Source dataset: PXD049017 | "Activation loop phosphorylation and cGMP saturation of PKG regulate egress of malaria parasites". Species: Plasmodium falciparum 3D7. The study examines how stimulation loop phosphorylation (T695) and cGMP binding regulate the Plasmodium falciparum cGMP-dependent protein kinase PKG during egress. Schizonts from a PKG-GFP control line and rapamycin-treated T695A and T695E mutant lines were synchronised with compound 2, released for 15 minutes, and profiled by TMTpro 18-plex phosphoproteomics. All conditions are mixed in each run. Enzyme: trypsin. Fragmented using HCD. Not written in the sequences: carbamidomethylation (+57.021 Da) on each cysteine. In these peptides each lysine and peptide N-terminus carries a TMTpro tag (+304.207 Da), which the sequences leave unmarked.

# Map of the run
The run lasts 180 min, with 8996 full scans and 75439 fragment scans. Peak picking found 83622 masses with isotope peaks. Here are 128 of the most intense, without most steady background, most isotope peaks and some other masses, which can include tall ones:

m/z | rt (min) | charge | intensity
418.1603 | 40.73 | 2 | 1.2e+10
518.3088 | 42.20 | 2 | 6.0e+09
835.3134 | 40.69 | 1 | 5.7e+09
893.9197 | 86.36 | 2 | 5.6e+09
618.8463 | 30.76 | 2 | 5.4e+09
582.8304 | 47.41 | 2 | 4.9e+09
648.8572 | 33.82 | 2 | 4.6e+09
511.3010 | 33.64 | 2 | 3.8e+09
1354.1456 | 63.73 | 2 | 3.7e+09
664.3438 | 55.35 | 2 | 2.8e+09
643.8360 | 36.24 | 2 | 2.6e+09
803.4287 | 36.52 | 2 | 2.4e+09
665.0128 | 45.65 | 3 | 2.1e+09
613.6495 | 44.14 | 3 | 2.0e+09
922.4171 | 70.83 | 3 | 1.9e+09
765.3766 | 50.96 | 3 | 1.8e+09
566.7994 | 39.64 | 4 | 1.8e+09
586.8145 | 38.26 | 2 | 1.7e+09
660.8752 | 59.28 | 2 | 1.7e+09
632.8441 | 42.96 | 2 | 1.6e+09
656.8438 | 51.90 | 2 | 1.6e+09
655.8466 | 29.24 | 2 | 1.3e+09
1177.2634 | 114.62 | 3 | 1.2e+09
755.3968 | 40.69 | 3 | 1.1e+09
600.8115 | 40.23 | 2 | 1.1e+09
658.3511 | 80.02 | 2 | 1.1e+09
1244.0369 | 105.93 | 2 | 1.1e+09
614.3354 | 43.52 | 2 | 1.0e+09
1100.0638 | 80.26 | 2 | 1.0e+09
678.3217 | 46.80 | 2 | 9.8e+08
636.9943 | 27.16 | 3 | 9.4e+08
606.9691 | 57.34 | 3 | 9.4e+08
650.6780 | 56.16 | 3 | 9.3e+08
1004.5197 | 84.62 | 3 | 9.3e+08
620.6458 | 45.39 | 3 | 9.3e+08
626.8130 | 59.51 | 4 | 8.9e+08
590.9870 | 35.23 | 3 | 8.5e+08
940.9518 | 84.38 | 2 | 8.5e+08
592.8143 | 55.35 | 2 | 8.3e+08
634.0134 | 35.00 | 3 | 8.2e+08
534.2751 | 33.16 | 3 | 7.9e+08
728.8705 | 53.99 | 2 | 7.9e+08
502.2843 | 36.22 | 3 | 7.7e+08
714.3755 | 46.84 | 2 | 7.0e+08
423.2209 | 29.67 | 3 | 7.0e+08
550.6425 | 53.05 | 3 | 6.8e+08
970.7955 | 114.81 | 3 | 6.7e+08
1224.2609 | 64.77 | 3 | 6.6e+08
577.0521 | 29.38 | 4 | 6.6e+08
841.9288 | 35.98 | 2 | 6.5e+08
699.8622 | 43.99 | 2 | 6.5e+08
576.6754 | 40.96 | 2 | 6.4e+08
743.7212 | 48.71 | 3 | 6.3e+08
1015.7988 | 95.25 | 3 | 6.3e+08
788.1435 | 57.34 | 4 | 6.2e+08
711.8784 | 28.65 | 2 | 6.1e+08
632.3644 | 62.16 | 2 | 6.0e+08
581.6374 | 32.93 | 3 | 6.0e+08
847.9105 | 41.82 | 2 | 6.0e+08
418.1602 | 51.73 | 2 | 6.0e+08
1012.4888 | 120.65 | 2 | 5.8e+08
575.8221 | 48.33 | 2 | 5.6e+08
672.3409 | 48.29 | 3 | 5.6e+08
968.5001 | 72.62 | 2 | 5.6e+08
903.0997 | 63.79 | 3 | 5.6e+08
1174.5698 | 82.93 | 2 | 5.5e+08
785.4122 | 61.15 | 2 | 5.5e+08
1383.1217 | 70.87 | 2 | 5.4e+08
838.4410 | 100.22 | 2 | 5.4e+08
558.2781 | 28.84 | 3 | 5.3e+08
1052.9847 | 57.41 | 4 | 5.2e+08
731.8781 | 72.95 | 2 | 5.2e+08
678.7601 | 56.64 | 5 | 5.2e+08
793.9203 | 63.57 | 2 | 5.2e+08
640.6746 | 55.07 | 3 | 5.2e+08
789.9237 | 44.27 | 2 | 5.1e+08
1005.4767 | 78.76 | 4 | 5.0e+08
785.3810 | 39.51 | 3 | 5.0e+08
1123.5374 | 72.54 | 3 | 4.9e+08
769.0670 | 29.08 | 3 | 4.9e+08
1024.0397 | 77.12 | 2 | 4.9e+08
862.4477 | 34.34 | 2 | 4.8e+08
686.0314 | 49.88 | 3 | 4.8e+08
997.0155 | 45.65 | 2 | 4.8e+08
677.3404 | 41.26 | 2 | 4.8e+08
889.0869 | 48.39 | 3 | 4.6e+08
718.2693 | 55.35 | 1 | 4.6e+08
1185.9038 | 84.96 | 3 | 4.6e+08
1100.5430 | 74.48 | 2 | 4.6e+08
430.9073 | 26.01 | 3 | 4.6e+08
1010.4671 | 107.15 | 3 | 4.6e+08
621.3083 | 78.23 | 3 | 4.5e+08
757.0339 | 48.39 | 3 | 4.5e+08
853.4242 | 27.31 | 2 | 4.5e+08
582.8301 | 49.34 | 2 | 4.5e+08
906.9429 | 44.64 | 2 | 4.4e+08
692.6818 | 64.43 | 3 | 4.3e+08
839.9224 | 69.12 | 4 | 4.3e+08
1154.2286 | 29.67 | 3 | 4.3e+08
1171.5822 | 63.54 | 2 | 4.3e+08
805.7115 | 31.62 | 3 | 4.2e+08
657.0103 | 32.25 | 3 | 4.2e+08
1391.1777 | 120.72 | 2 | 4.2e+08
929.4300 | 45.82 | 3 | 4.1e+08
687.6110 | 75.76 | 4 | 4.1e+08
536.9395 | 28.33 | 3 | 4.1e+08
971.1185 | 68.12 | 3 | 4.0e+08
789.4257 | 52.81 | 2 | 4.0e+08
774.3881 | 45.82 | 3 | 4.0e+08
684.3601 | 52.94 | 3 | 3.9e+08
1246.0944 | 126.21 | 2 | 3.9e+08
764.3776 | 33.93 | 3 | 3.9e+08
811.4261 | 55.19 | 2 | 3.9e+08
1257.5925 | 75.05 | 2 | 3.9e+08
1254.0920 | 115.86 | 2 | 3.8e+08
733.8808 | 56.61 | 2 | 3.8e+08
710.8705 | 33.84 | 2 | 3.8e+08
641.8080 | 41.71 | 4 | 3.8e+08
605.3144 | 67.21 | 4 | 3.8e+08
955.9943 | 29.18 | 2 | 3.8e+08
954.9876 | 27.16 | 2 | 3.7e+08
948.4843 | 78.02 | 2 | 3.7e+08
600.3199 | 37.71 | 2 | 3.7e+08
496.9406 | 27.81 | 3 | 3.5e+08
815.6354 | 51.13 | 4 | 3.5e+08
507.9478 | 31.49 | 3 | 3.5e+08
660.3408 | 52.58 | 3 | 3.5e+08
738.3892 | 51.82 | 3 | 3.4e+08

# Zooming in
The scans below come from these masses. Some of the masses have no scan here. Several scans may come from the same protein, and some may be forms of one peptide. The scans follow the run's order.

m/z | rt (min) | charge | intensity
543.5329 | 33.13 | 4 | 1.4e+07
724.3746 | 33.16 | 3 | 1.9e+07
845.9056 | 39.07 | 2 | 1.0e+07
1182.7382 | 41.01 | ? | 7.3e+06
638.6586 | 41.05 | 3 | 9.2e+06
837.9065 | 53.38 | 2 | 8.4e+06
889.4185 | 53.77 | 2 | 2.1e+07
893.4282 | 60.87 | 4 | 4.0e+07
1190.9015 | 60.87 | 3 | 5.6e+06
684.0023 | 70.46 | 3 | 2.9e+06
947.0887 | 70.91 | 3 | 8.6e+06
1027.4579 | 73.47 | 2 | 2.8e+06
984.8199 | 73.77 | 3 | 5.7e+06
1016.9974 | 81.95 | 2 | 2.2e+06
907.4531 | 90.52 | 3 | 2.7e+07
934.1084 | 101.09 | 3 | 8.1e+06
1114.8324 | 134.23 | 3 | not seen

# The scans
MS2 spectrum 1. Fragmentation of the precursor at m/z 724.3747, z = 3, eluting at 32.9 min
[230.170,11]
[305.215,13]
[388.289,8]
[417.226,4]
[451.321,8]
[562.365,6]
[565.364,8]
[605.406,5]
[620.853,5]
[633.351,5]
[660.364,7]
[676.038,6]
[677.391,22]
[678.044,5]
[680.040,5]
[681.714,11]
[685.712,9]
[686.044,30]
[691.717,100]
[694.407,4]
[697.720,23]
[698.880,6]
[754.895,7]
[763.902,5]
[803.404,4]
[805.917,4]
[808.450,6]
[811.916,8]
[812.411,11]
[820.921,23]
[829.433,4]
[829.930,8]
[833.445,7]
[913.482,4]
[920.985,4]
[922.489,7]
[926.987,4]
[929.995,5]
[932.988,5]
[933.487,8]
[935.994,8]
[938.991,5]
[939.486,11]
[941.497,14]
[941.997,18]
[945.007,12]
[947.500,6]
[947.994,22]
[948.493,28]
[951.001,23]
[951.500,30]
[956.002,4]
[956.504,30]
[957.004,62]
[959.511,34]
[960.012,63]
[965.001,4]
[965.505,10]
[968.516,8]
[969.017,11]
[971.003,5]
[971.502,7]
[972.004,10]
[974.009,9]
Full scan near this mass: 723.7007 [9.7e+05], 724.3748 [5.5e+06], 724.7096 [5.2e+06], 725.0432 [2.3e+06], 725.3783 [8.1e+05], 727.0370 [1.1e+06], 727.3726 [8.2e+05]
Peptide: TRDSS(+79.97)YIRNENK (confidence 0.70); else TRDS(+79.97)SYIRNENK (confidence 0.30)
Annotated peaks for the leading candidate: 691.717 [prec-H3PO4+++], 677.391 [b3+], 305.215 [tag ion], 812.411 [b11-H3PO4++ isotope], 451.321 [y1+], 565.364 [y2+], 811.916 [b11-H3PO4++], 754.895 [b10-H3PO4++], 833.445 [b5-H3PO4+], 660.364 [b3-NH3+], 808.450 [y4+], 562.365 [b2+], 698.880 [y9-H3PO4++], 633.351 [b8-H3PO4++], 620.853 [y7++], 694.407 [y3+], 417.226 [b5-H3PO4++]

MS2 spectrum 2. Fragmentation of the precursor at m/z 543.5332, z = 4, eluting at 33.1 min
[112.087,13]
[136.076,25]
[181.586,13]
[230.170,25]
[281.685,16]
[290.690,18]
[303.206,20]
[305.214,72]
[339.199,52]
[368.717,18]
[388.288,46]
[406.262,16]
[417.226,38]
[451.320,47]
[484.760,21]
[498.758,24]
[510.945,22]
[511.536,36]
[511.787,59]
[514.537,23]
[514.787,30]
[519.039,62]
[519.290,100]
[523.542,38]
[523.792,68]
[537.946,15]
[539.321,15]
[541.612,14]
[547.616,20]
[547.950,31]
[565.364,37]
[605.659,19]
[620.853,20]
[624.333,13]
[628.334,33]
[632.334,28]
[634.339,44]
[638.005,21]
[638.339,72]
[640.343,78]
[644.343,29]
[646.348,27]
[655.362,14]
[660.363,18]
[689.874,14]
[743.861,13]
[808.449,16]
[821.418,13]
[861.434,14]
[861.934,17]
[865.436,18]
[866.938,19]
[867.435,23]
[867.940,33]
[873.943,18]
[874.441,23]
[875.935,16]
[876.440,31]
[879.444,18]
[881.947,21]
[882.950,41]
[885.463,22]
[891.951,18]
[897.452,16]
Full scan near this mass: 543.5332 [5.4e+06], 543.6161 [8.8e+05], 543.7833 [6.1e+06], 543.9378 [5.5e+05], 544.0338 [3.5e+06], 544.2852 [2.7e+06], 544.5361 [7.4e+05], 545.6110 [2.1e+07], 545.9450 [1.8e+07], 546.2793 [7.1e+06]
Peptide: TRDSS(+79.97)YIRNENK (confidence 0.80); else TRDS(+79.97)SYIRNENK (confidence 0.20)
Annotated peaks for the leading candidate: 519.290 [prec-H3PO4++++ isotope], 305.214 [tag ion], 519.039 [prec-H3PO4++++], 339.199 [b3++], 451.320 [y1+], 417.226 [b5-H3PO4++], 565.364 [y2+], 136.076 [immonium Y], 498.758 [b6-H3PO4++], 620.853 [y7++], 660.363 [b3-NH3+], 406.262 [b1+], 808.449 [y4+], 281.685 [b2++], 539.321 [y6++], 655.362 [y8-H3PO4++], 112.087 [immonium R-NH3]

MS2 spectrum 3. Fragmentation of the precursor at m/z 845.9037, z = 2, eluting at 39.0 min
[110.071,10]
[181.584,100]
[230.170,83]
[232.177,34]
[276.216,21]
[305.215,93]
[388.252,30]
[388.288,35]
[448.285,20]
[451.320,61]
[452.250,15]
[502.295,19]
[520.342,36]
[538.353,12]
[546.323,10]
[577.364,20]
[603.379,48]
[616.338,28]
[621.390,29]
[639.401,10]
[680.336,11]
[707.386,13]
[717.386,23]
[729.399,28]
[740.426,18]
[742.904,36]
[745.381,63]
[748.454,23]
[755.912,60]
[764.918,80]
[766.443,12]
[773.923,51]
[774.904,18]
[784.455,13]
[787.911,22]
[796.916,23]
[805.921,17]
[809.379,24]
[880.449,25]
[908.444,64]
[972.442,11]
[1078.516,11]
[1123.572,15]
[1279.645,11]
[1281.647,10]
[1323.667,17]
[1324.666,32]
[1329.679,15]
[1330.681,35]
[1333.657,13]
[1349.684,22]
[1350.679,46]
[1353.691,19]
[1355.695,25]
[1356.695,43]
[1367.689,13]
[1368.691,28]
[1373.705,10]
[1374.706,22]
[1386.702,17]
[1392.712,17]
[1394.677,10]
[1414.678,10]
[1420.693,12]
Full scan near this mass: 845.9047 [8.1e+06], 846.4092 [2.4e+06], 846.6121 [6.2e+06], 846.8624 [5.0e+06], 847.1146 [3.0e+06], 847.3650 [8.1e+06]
Peptide: M(+15.99)NNEYTS(+79.97)K (confidence 0.70); else M(+15.99)NNEYT(+79.97)SK (confidence 0.20)
Annotated peaks for the leading candidate: 305.215 [tag ion], 908.444 [b5-CH4SO+], 745.381 [b4-CH4SO+], 451.320 [y1+], 520.342 [y2-H3PO4+], 621.390 [y3-H3PO4+], 616.338 [b3-CH4SO+], 809.379 [b4+], 796.916 [prec-H3PO4++], 502.295 [b2-CH4SO+], 452.250 [b1+], 784.455 [y4-H3PO4+], 972.442 [b5+], 680.336 [b3+]

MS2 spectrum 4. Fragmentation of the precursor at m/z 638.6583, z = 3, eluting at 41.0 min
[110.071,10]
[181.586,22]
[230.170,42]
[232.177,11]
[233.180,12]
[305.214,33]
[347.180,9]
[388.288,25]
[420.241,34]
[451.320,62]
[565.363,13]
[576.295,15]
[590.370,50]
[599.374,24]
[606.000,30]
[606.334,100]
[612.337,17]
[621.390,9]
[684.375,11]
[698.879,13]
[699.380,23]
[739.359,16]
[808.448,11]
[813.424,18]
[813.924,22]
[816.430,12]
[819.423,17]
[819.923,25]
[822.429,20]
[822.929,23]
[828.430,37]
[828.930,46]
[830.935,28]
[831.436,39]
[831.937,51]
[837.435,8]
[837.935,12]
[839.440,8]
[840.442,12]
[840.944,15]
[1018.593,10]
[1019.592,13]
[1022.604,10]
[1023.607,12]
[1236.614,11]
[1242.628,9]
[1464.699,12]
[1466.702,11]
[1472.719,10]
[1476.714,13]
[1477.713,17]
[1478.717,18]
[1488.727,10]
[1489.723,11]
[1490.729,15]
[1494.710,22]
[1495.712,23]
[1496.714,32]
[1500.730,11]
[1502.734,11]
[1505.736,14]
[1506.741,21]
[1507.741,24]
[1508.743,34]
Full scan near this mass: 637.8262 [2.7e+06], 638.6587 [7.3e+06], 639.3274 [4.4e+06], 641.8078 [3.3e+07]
Peptide: DSS(+79.97)YIRNENK (confidence 0.60); else DS(+79.97)SYIRNENK (confidence 0.40)
Annotated peaks for the leading candidate: 451.320 [y1+], 420.241 [b1+], 305.214 [tag ion], 606.000 [prec-H3PO4+++], 1478.717 [y9-NH3+ isotope], 612.337 [y7-NH3++], 1477.713 [y9-NH3+], 739.359 [b4-H3PO4+], 576.295 [b3-H3PO4+], 1476.714 [y9-H2O+], 565.363 [y2+], 698.879 [y9-H3PO4++], 808.448 [y4+]

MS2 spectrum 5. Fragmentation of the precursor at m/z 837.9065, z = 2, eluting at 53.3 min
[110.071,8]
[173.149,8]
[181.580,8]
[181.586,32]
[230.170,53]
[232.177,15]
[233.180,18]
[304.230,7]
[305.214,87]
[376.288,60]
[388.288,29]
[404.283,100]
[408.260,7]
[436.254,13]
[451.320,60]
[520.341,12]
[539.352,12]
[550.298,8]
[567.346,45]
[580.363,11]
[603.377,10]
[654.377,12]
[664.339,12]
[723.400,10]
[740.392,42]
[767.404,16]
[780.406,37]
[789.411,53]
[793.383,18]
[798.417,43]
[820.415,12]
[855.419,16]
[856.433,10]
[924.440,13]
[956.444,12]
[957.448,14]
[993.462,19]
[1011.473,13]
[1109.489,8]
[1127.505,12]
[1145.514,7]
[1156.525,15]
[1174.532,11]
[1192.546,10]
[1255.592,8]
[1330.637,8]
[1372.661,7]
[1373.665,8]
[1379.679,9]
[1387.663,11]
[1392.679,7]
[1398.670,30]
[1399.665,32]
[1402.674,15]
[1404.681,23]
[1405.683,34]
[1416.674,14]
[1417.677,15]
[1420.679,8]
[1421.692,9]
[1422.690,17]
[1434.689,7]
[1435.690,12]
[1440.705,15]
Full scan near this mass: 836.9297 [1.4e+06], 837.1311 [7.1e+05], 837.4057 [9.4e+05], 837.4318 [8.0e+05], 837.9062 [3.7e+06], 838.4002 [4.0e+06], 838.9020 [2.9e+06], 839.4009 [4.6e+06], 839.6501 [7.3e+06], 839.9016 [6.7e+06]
Peptide: MNNEYTS(+79.97)K (confidence 0.80); else MNNEYT(+79.97)SK (confidence 0.05)
Annotated peaks for the leading candidate: 305.214 [tag ion], 451.320 [y1+], 993.462 [y5-H2O+], 793.383 [b4+], 436.254 [b1+], 1011.473 [y5+], 520.341 [y2-H3PO4+], 664.339 [b3+], 956.444 [b5+], 550.298 [b2+], 408.260 [a1+]

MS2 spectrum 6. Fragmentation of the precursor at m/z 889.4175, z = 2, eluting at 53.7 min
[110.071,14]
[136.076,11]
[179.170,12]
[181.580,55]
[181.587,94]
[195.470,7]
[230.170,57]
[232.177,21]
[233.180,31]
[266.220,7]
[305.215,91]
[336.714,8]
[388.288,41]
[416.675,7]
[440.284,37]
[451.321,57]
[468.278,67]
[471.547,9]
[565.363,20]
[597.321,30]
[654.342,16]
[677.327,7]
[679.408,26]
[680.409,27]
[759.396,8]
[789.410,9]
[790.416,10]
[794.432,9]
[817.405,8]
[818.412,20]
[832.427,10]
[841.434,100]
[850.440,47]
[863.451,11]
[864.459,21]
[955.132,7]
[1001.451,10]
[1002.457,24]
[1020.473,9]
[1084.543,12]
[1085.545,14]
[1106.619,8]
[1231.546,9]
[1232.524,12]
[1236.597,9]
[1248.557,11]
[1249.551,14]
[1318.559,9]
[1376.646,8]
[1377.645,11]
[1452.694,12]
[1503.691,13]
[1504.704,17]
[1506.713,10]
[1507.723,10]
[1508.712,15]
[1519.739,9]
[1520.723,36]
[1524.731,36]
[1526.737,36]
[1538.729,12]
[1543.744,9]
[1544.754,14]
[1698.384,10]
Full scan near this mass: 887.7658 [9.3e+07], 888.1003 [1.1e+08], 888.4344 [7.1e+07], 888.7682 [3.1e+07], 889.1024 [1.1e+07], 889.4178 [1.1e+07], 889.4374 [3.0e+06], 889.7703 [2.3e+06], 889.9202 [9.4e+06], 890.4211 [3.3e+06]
Peptide: YEGYS(+79.97)DNNK (confidence 0.99)
Annotated peaks: 305.215 [tag ion], 468.278 [b1+], 451.321 [y1+], 440.284 [a1+], 597.321 [b2+], 679.408 [y3+], 565.363 [y2+], 654.342 [b3+], 136.076 [immonium Y], 863.451 [y5-H3PO4+], 1001.451 [b6-H3PO4+], 794.432 [y4+], 789.410 [a4+], 817.405 [b4+]

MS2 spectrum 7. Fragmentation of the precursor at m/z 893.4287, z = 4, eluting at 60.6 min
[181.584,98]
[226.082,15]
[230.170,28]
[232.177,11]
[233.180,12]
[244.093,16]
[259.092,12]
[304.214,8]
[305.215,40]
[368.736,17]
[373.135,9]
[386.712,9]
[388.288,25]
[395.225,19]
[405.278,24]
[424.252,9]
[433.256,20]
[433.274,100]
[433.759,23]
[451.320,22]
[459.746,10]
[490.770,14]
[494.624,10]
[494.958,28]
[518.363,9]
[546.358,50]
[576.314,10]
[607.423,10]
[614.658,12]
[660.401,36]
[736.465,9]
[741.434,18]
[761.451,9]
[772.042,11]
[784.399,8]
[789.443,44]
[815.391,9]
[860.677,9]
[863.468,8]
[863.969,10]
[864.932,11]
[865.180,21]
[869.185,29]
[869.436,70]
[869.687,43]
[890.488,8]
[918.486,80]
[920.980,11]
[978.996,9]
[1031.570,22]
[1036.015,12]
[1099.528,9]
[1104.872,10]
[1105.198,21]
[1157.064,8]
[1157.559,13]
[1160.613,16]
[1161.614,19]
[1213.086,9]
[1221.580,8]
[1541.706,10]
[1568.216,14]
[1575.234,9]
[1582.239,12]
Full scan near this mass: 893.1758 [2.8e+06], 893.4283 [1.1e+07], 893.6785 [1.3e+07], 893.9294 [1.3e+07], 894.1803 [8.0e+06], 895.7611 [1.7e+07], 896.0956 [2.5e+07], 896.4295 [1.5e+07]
Peptide: QINEELENENDDEDKS(+79.97)DEERK (confidence 0.99)
Annotated peaks: 433.274 [b1+], 918.486 [b5+], 546.358 [b2+], 789.443 [b4+], 305.215 [tag ion], 660.401 [b3+], 405.278 [a1+], 1031.570 [b6+], 451.320 [y1+], 433.256 [y4++], 1161.614 [b7+ isotope], 741.434 [y7-H3PO4++], 368.736 [y3++], 1160.613 [b7+], 244.093 [internal-NE], 226.082 [internal-NE-H2O], 490.770 [y5++], 1157.559 [y14-H3PO4++ isotope], 259.092 [internal-EE], 920.980 [y10-H3PO4++], 863.969 [y9-H3PO4++ isotope], 607.423 [y2+], 424.252 [y4-H2O++], 373.135 [internal-NEE], 518.363 [a2+], 736.465 [y3+], 761.451 [a4+], 1221.580 [y15-H3PO4++], 890.488 [a5+], 1157.064 [y14-H3PO4++], 304.214 [y2++], 863.468 [y9-H3PO4++]

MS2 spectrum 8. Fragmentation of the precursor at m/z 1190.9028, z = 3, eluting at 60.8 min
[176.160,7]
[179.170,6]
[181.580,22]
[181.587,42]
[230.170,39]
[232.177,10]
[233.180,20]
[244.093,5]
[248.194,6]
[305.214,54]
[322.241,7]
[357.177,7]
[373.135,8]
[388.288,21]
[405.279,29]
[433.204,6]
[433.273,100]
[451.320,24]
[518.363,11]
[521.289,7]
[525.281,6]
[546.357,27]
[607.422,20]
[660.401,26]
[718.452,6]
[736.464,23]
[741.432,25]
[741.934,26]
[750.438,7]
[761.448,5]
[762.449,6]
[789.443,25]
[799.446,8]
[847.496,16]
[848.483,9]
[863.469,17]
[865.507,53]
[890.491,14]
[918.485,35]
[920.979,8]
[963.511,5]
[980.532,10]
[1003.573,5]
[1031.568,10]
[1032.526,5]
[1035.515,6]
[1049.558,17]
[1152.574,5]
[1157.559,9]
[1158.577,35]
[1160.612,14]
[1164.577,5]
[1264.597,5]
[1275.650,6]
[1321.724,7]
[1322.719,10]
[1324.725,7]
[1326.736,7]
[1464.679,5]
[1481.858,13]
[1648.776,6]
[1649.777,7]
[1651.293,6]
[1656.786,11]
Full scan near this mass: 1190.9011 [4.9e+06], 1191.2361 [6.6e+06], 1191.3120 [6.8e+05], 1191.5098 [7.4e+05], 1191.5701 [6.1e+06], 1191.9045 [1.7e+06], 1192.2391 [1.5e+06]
Same neutral mass as scan 7, in a different charge state and at about the same time. The peaks in common include that scan's b3+, b4+, b5+, b6+, b7+, y1+, y2+ and y3+.
Peptide: QINEELENENDDEDKS(+79.97)DEERK (confidence 0.99)
Annotated peaks: 433.273 [b1+], 305.214 [tag ion], 865.507 [y4+], 918.485 [b5+], 405.279 [a1+], 546.357 [b2+], 741.934 [y7-H3PO4++ isotope], 660.401 [b3+], 741.432 [y7-H3PO4++], 789.443 [b4+], 451.320 [y1+], 736.464 [y3+], 607.422 [y2+], 863.469 [y9-H3PO4++], 1049.558 [y6-H3PO4+], 847.496 [y4-H2O+], 890.491 [a5+], 1160.612 [b7+], 1481.858 [y7-H3PO4+], 518.363 [a2+], 1031.568 [b6+], 980.532 [y5+], 848.483 [y4-NH3+], 920.979 [y10-H3PO4++], 373.135 [internal-NEE], 357.177 [internal-INE], 525.281 [y6-H3PO4++], 1035.515 [y12-H3PO4++], 718.452 [y3-H2O+], 1003.573 [a6+], 761.448 [a4+], 244.093 [internal-NE], 963.511 [y5-NH3+]

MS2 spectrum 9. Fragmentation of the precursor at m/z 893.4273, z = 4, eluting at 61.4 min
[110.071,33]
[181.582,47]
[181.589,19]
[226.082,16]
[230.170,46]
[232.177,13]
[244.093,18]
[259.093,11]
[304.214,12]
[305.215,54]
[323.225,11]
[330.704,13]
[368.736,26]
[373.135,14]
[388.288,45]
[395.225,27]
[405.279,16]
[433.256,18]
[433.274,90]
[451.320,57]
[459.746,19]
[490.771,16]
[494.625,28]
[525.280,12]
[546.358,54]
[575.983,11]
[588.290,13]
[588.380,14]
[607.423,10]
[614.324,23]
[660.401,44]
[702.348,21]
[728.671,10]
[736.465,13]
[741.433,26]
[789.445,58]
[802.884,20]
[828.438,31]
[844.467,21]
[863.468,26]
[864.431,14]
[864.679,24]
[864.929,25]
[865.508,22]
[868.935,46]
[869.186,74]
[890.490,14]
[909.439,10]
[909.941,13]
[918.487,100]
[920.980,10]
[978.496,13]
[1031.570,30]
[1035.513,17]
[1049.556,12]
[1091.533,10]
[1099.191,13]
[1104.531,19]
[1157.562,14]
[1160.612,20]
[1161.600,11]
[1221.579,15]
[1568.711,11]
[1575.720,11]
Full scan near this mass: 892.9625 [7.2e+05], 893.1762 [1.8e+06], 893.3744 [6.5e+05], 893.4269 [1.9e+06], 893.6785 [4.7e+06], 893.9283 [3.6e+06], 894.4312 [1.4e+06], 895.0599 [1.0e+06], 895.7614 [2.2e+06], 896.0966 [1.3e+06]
The same precursor as scan 7. Recurring here: scan 7's b7+, y1+, y2+, y2++, y3+, y3++, y4++ and y5++.
Peptide: QINEELENENDDEDKS(+79.97)DEERK (confidence 0.99)
Annotated peaks: 918.487 [b5+], 433.274 [b1+], 869.186 [prec-H3PO4++++ isotope], 789.445 [b4+], 451.320 [y1+], 305.215 [tag ion], 546.358 [b2+], 868.935 [prec-H3PO4++++], 660.401 [b3+], 1031.570 [b6+], 863.468 [y9-H3PO4++], 368.736 [y3++], 741.433 [y7-H3PO4++], 865.508 [y4+], 1160.612 [b7+], 433.256 [y4++], 244.093 [internal-NE], 1035.513 [y12-H3PO4++], 490.771 [y5++], 226.082 [internal-NE-H2O], 405.279 [a1+], 1221.579 [y15-H3PO4++], 373.135 [internal-NEE], 890.490 [a5+], 978.496 [y11-H3PO4++], 736.465 [y3+], 525.280 [y6-H3PO4++], 304.214 [y2++], 1049.556 [y6-H3PO4+], 259.093 [internal-EE], 607.423 [y2+], 920.980 [y10-H3PO4++]

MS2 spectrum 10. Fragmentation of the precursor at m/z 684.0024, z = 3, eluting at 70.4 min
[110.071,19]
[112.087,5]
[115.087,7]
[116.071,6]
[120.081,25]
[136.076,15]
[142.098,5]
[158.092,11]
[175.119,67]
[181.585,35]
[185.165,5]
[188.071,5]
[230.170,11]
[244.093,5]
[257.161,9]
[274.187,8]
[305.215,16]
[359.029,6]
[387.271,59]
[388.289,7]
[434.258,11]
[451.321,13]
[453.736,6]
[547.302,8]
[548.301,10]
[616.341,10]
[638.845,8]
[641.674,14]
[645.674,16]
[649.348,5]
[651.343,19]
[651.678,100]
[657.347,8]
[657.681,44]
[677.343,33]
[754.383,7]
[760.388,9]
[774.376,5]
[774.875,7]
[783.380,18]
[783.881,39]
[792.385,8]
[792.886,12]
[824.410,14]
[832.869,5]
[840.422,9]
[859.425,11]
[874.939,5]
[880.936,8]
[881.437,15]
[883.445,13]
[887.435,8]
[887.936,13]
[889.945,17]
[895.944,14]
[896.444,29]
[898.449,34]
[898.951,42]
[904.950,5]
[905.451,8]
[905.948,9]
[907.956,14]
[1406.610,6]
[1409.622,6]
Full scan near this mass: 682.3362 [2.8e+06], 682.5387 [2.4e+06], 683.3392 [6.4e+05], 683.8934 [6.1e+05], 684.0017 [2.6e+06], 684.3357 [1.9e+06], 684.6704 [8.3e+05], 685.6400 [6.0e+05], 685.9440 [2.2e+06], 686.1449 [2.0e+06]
Peptide: ENEFLRSSS(+79.97)NDLVR (confidence 0.45); else ENEFLRSS(+79.97)SNDLVR (confidence 0.30); else ENEFLRS(+79.97)SSNDLVR (confidence 0.25)
Annotated peaks for the leading candidate: 175.119 [y1+], 387.271 [y3+], 677.343 [b3+], 120.081 [immonium F], 651.343 [prec-H3PO4+++], 783.380 [b11-H3PO4++], 305.215 [tag ion], 824.410 [b4+], 158.092 [y1-NH3+], 434.258 [b1+], 859.425 [y8-H3PO4+], 548.301 [b2+], 616.341 [y5+], 257.161 [y2-NH3+], 274.187 [y2+], 547.302 [b6++], 649.348 [a3+], 112.087 [immonium R-NH3]

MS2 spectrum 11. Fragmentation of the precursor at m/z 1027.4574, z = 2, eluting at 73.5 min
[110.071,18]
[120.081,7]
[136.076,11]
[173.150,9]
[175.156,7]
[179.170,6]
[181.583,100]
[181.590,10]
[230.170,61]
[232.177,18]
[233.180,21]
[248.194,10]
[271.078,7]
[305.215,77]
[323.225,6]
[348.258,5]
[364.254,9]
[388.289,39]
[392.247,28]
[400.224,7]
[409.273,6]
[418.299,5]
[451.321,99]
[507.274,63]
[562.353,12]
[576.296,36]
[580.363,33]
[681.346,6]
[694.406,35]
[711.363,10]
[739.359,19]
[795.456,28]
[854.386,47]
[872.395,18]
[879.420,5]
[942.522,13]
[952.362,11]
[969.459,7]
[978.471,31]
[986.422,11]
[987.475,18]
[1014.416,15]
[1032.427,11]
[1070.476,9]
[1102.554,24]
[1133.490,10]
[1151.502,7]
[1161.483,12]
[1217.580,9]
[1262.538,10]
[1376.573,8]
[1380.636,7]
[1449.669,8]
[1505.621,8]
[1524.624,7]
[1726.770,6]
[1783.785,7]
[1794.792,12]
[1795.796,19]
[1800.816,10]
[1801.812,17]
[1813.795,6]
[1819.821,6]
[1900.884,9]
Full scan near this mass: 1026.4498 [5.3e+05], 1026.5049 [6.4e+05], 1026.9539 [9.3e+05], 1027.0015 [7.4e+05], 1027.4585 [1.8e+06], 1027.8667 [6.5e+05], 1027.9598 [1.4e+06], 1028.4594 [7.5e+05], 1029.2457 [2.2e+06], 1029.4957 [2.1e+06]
Peptide: SDS(+79.97)YDCFTNEK (confidence 0.99)
Annotated peaks: 451.321 [y1+], 305.215 [tag ion], 507.274 [b2+], 854.386 [b5-H3PO4+], 576.296 [b3-H3PO4+], 694.406 [y3+], 580.363 [y2+], 978.471 [prec-H3PO4++], 392.247 [b1+], 795.456 [y4+], 1102.554 [y6+], 739.359 [b4-H3PO4+], 1014.416 [b6-H3PO4+], 942.522 [y5+], 1161.483 [b7-H3PO4+], 562.353 [y2-H2O+], 952.362 [b5+], 136.076 [immonium Y], 1262.538 [b8-H3PO4+], 1217.580 [y7+], 364.254 [a1+], 1505.621 [b10-H3PO4+], 1376.573 [b9-H3PO4+], 1449.669 [y9-H3PO4+], 1380.636 [y8+], 120.081 [immonium F]

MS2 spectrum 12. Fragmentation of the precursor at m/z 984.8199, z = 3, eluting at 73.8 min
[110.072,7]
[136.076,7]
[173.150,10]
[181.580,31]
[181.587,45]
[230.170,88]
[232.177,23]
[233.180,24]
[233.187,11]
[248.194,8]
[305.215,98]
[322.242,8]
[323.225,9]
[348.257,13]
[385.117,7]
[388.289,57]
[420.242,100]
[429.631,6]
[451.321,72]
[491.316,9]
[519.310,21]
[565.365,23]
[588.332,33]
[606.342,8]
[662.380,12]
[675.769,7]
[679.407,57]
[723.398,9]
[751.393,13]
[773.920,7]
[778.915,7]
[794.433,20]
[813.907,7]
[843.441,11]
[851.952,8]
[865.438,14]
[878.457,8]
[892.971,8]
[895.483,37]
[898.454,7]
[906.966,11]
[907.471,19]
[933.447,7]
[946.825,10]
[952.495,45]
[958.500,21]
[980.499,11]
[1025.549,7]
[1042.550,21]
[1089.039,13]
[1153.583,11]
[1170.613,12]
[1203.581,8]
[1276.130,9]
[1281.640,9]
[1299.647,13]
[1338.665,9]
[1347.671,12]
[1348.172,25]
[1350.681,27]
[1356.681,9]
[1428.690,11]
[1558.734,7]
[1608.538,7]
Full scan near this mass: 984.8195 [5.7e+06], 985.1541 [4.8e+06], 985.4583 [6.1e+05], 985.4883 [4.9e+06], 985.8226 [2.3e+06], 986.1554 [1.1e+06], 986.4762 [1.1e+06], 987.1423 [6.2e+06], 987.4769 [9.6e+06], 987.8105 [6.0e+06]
Peptide: DVS(+79.97)YNKEEEQFTDNNK (confidence 0.99)
Annotated peaks: 420.242 [b1+], 305.215 [tag ion], 451.321 [y1+], 679.407 [y3+], 895.483 [y5+], 588.332 [b3-H3PO4+], 565.365 [y2+], 1042.550 [y6+], 519.310 [b2+], 794.433 [y4+], 907.471 [b10-H3PO4++ isotope], 865.438 [b5-H3PO4+], 751.393 [b4-H3PO4+], 1299.647 [y8+], 662.380 [y3-NH3+], 1170.613 [y7+], 1428.690 [y9+], 906.966 [b10-H3PO4++], 980.499 [b11-H3PO4++], 1153.583 [y7-NH3+], 491.316 [a2+], 1281.640 [y8-H2O+], 878.457 [y5-NH3+], 136.076 [immonium Y]

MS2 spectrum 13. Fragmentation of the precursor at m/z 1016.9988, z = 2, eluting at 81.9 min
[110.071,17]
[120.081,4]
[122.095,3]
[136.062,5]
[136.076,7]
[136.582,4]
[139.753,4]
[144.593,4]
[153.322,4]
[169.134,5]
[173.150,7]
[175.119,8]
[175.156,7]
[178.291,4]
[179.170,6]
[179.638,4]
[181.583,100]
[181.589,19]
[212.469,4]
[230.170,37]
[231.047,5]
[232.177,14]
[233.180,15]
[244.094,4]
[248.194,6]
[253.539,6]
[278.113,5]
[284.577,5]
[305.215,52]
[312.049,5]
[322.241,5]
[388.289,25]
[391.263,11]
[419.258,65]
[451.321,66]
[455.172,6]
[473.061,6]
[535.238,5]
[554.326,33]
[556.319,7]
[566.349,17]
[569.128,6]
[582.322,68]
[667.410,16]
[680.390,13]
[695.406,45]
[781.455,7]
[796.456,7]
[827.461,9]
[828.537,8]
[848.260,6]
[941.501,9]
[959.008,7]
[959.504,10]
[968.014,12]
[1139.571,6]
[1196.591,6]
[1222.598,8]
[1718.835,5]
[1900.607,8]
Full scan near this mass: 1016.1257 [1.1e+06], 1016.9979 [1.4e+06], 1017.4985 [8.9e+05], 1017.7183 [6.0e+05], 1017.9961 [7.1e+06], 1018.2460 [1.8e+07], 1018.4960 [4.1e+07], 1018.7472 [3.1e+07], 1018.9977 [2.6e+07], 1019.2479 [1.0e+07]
Peptide: NYITS(+79.97)ENFNDK (confidence 0.98)
Annotated peaks: 582.322 [b2+], 451.321 [y1+], 419.258 [b1+], 305.215 [tag ion], 695.406 [b3+], 554.326 [a2+], 566.349 [y2+], 667.410 [a3+], 680.390 [y3+], 968.014 [prec-H3PO4++], 391.263 [a1+], 941.501 [y5+], 827.461 [y4+], 796.456 [b4+], 136.076 [immonium Y], 1139.571 [y7-H3PO4+], 244.094 [internal-EN], 120.081 [immonium F]

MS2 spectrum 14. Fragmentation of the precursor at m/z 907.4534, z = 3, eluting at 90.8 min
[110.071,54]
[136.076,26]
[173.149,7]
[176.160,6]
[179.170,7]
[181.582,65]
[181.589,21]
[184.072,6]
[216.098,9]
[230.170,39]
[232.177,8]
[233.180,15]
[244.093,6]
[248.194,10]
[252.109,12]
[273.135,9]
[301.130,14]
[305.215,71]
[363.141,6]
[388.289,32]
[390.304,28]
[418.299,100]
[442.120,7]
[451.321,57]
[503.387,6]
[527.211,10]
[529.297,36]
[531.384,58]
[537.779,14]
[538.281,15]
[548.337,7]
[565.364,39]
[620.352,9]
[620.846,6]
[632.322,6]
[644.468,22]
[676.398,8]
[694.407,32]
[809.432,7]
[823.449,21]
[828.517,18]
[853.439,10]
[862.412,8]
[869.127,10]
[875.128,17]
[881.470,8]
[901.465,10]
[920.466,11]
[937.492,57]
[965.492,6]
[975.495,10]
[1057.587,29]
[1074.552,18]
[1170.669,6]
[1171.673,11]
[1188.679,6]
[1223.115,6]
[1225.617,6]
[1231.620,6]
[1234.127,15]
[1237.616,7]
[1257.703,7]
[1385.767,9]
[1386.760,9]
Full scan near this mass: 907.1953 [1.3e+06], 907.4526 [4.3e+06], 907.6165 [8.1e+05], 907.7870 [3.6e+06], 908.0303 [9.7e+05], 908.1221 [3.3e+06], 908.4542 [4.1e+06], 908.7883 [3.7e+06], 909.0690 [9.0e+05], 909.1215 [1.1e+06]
Peptide: LILS(+79.97)DNDLSQYHNEENK (confidence 0.99)
Annotated peaks: 418.299 [b1+], 305.215 [tag ion], 531.384 [b2+], 451.321 [y1+], 937.492 [y5+], 110.071 [immonium H], 565.364 [y2+], 694.407 [y3+], 1057.587 [b7-H3PO4+], 390.304 [a1+], 136.076 [immonium Y], 644.468 [b3+], 823.449 [y4+], 828.517 [b5-H3PO4+], 1074.552 [y6+], 538.281 [y6++ isotope], 537.779 [y6++], 301.130 [internal-YH], 252.109 [internal-HN], 920.466 [y5-NH3+], 1386.760 [b10-H3PO4+ isotope], 216.098 [internal-SQ], 1385.767 [b10-H3PO4+], 273.135 [internal-YH-CO], 676.398 [y3-H2O+], 1237.616 [y7+], 548.337 [y2-NH3+], 1257.703 [b9-H3PO4+], 1170.669 [b8-H3PO4+], 244.093 [internal-NE], 503.387 [a2+]

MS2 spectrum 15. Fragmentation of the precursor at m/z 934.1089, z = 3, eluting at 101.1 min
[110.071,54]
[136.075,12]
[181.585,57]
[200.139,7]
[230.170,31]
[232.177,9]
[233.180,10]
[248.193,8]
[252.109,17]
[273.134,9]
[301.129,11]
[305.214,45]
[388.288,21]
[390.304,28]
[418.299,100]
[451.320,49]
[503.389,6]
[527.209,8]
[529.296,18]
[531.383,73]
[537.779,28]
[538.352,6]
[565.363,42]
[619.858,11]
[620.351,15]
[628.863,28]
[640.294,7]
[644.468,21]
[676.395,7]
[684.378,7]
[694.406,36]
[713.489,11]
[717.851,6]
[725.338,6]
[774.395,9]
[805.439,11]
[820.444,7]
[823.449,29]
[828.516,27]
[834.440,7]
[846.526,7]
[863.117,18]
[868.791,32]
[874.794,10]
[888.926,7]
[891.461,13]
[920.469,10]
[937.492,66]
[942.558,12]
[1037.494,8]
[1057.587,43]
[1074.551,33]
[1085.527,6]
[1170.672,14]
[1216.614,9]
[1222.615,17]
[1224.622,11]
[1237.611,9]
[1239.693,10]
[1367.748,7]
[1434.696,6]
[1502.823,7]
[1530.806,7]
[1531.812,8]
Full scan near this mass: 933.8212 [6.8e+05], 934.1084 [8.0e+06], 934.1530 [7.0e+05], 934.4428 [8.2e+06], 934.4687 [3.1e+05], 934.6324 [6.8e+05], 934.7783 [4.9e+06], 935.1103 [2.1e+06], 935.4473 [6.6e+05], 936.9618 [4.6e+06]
Compared with scan 14, the neutral mass is about 79.97 Da heavier. Recurring here: that scan's y1+, y2+, y3+, y4+, y5+, y6+, y6++ and y7+.
Peptide: LILS(+79.97)DNDLS(+79.97)QYHNEENK (confidence 0.99)
Annotated peaks: 418.299 [b1+], 531.383 [b2+], 937.492 [y5+], 110.071 [immonium H], 451.320 [y1+], 305.214 [tag ion], 1057.587 [b7-H3PO4+], 565.363 [y2+], 694.406 [y3+], 1074.551 [y6+], 823.449 [y4+], 537.779 [y6++], 390.304 [a1+], 828.516 [b5-H3PO4+], 644.468 [b3+], 252.109 [internal-HN], 1170.672 [b8-H3PO4+], 942.558 [b6-H3PO4+], 136.075 [immonium Y], 713.489 [b4-H3PO4+], 301.129 [internal-YH], 805.439 [y4-H2O+], 920.469 [y5-NH3+], 774.395 [y10-H3PO4++], 1237.611 [y7+], 273.134 [internal-YH-CO], 676.395 [y3-H2O+], 888.926 [y12-H3PO4++], 503.389 [a2+], 717.851 [y9-H3PO4++], 1434.696 [y9-H3PO4+]

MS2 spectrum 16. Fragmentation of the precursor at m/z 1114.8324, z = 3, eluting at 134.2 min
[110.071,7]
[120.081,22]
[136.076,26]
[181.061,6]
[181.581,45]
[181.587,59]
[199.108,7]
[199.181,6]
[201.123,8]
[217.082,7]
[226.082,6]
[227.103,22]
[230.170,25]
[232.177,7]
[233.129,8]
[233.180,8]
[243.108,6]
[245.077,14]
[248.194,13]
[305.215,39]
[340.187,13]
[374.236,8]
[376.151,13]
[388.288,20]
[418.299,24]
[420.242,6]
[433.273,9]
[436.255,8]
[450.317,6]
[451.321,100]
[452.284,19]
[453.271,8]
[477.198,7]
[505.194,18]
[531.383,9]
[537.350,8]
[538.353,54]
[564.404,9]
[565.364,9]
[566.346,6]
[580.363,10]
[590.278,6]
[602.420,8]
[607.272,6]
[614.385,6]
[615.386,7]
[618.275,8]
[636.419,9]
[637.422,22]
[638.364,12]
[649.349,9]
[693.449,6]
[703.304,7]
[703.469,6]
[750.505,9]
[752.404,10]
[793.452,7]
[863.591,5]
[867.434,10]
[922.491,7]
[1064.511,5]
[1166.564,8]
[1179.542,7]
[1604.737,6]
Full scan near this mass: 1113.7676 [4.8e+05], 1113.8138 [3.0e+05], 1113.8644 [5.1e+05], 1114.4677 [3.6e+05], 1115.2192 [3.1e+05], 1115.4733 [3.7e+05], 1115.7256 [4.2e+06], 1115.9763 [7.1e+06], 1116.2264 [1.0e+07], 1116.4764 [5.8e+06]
Peptide: FWNDS(+79.97)QDENVTDDILDEENNNK (confidence 0.98)
Annotated peaks: 451.321 [y1+], 305.215 [tag ion], 120.081 [immonium F], 452.284 [b1+], 638.364 [b2+], 752.404 [b3+], 867.434 [b4+], 565.364 [y2+], 1166.564 [y7+], 922.491 [y5+], 793.452 [y4+], 1179.542 [b7-H3PO4+], 1064.511 [b6-H3PO4+]

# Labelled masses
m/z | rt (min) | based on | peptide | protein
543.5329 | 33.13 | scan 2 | TRDSS(+79.97)YIRNENK (site uncertain) | Cyclin-dependent kinases regulatory subunit (Q8I283)
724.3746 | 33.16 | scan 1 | TRDSS(+79.97)YIRNENK (site uncertain) | Cyclin-dependent kinases regulatory subunit (Q8I283)
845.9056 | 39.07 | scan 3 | M(+15.99)NNEYTS(+79.97)K (site uncertain) | Cyclin-dependent kinases regulatory subunit (Q8I283)
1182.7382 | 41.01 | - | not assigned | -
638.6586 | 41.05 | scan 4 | DSS(+79.97)YIRNENK (site uncertain) | Cyclin-dependent kinases regulatory subunit (Q8I283)
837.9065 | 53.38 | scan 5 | MNNEYTS(+79.97)K (site uncertain) | Cyclin-dependent kinases regulatory subunit (Q8I283)
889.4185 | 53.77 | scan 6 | YEGYS(+79.97)DNNK | Phosphatidylinositol transfer protein, putative (Q8IDI9)
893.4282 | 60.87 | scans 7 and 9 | QINEELENENDDEDKS(+79.97)DEERK | Splicing factor 3B subunit 3, putative (Q8I574)
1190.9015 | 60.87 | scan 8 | QINEELENENDDEDKS(+79.97)DEERK | Splicing factor 3B subunit 3, putative (Q8I574)
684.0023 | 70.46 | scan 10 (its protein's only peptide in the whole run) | ENEFLRSSS(+79.97)NDLVR (site uncertain) | ubiquitinyl hydrolase 1 (Q8I5F0) (rests on one peptide)
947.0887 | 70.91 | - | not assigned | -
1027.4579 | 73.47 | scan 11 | SDS(+79.97)YDCFTNEK | Cyclin-dependent kinases regulatory subunit (Q8I283)
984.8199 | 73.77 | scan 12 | DVS(+79.97)YNKEEEQFTDNNK | Splicing factor 3B subunit 3, putative (Q8I574)
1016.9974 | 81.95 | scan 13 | NYITS(+79.97)ENFNDK | Phosphatidylinositol transfer protein, putative (Q8IDI9)
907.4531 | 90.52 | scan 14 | LILS(+79.97)DNDLSQYHNEENK | Phosphatidylinositol transfer protein, putative (Q8IDI9)
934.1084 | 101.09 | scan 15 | LILS(+79.97)DNDLS(+79.97)QYHNEENK | Phosphatidylinositol transfer protein, putative (Q8IDI9)
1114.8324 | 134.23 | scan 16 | FWNDS(+79.97)QDENVTDDILDEENNNK | Phosphatidylinositol transfer protein, putative (Q8IDI9)

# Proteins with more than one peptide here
- Scans 1, 2, 3, 4, 5 and 11: 4 peptides of Cyclin-dependent kinases regulatory subunit (PF3D7_0105800, Q8I283). These scans cover residues 132-143, 279-286 and 780-790 of its 832 residues.
- Scans 6, 13, 14, 15 and 16: 4 peptides of Phosphatidylinositol transfer protein, putative (PF3D7_1351000, Q8IDI9). These scans cover residues 266-287, 825-841 and 931-950 of its 1860 residues.
- Scans 7, 8, 9 and 12: 2 peptides of Splicing factor 3B subunit 3, putative (PF3D7_1234800, Q8I574). These scans cover residues 195-215 and 921-936 of its 1329 residues.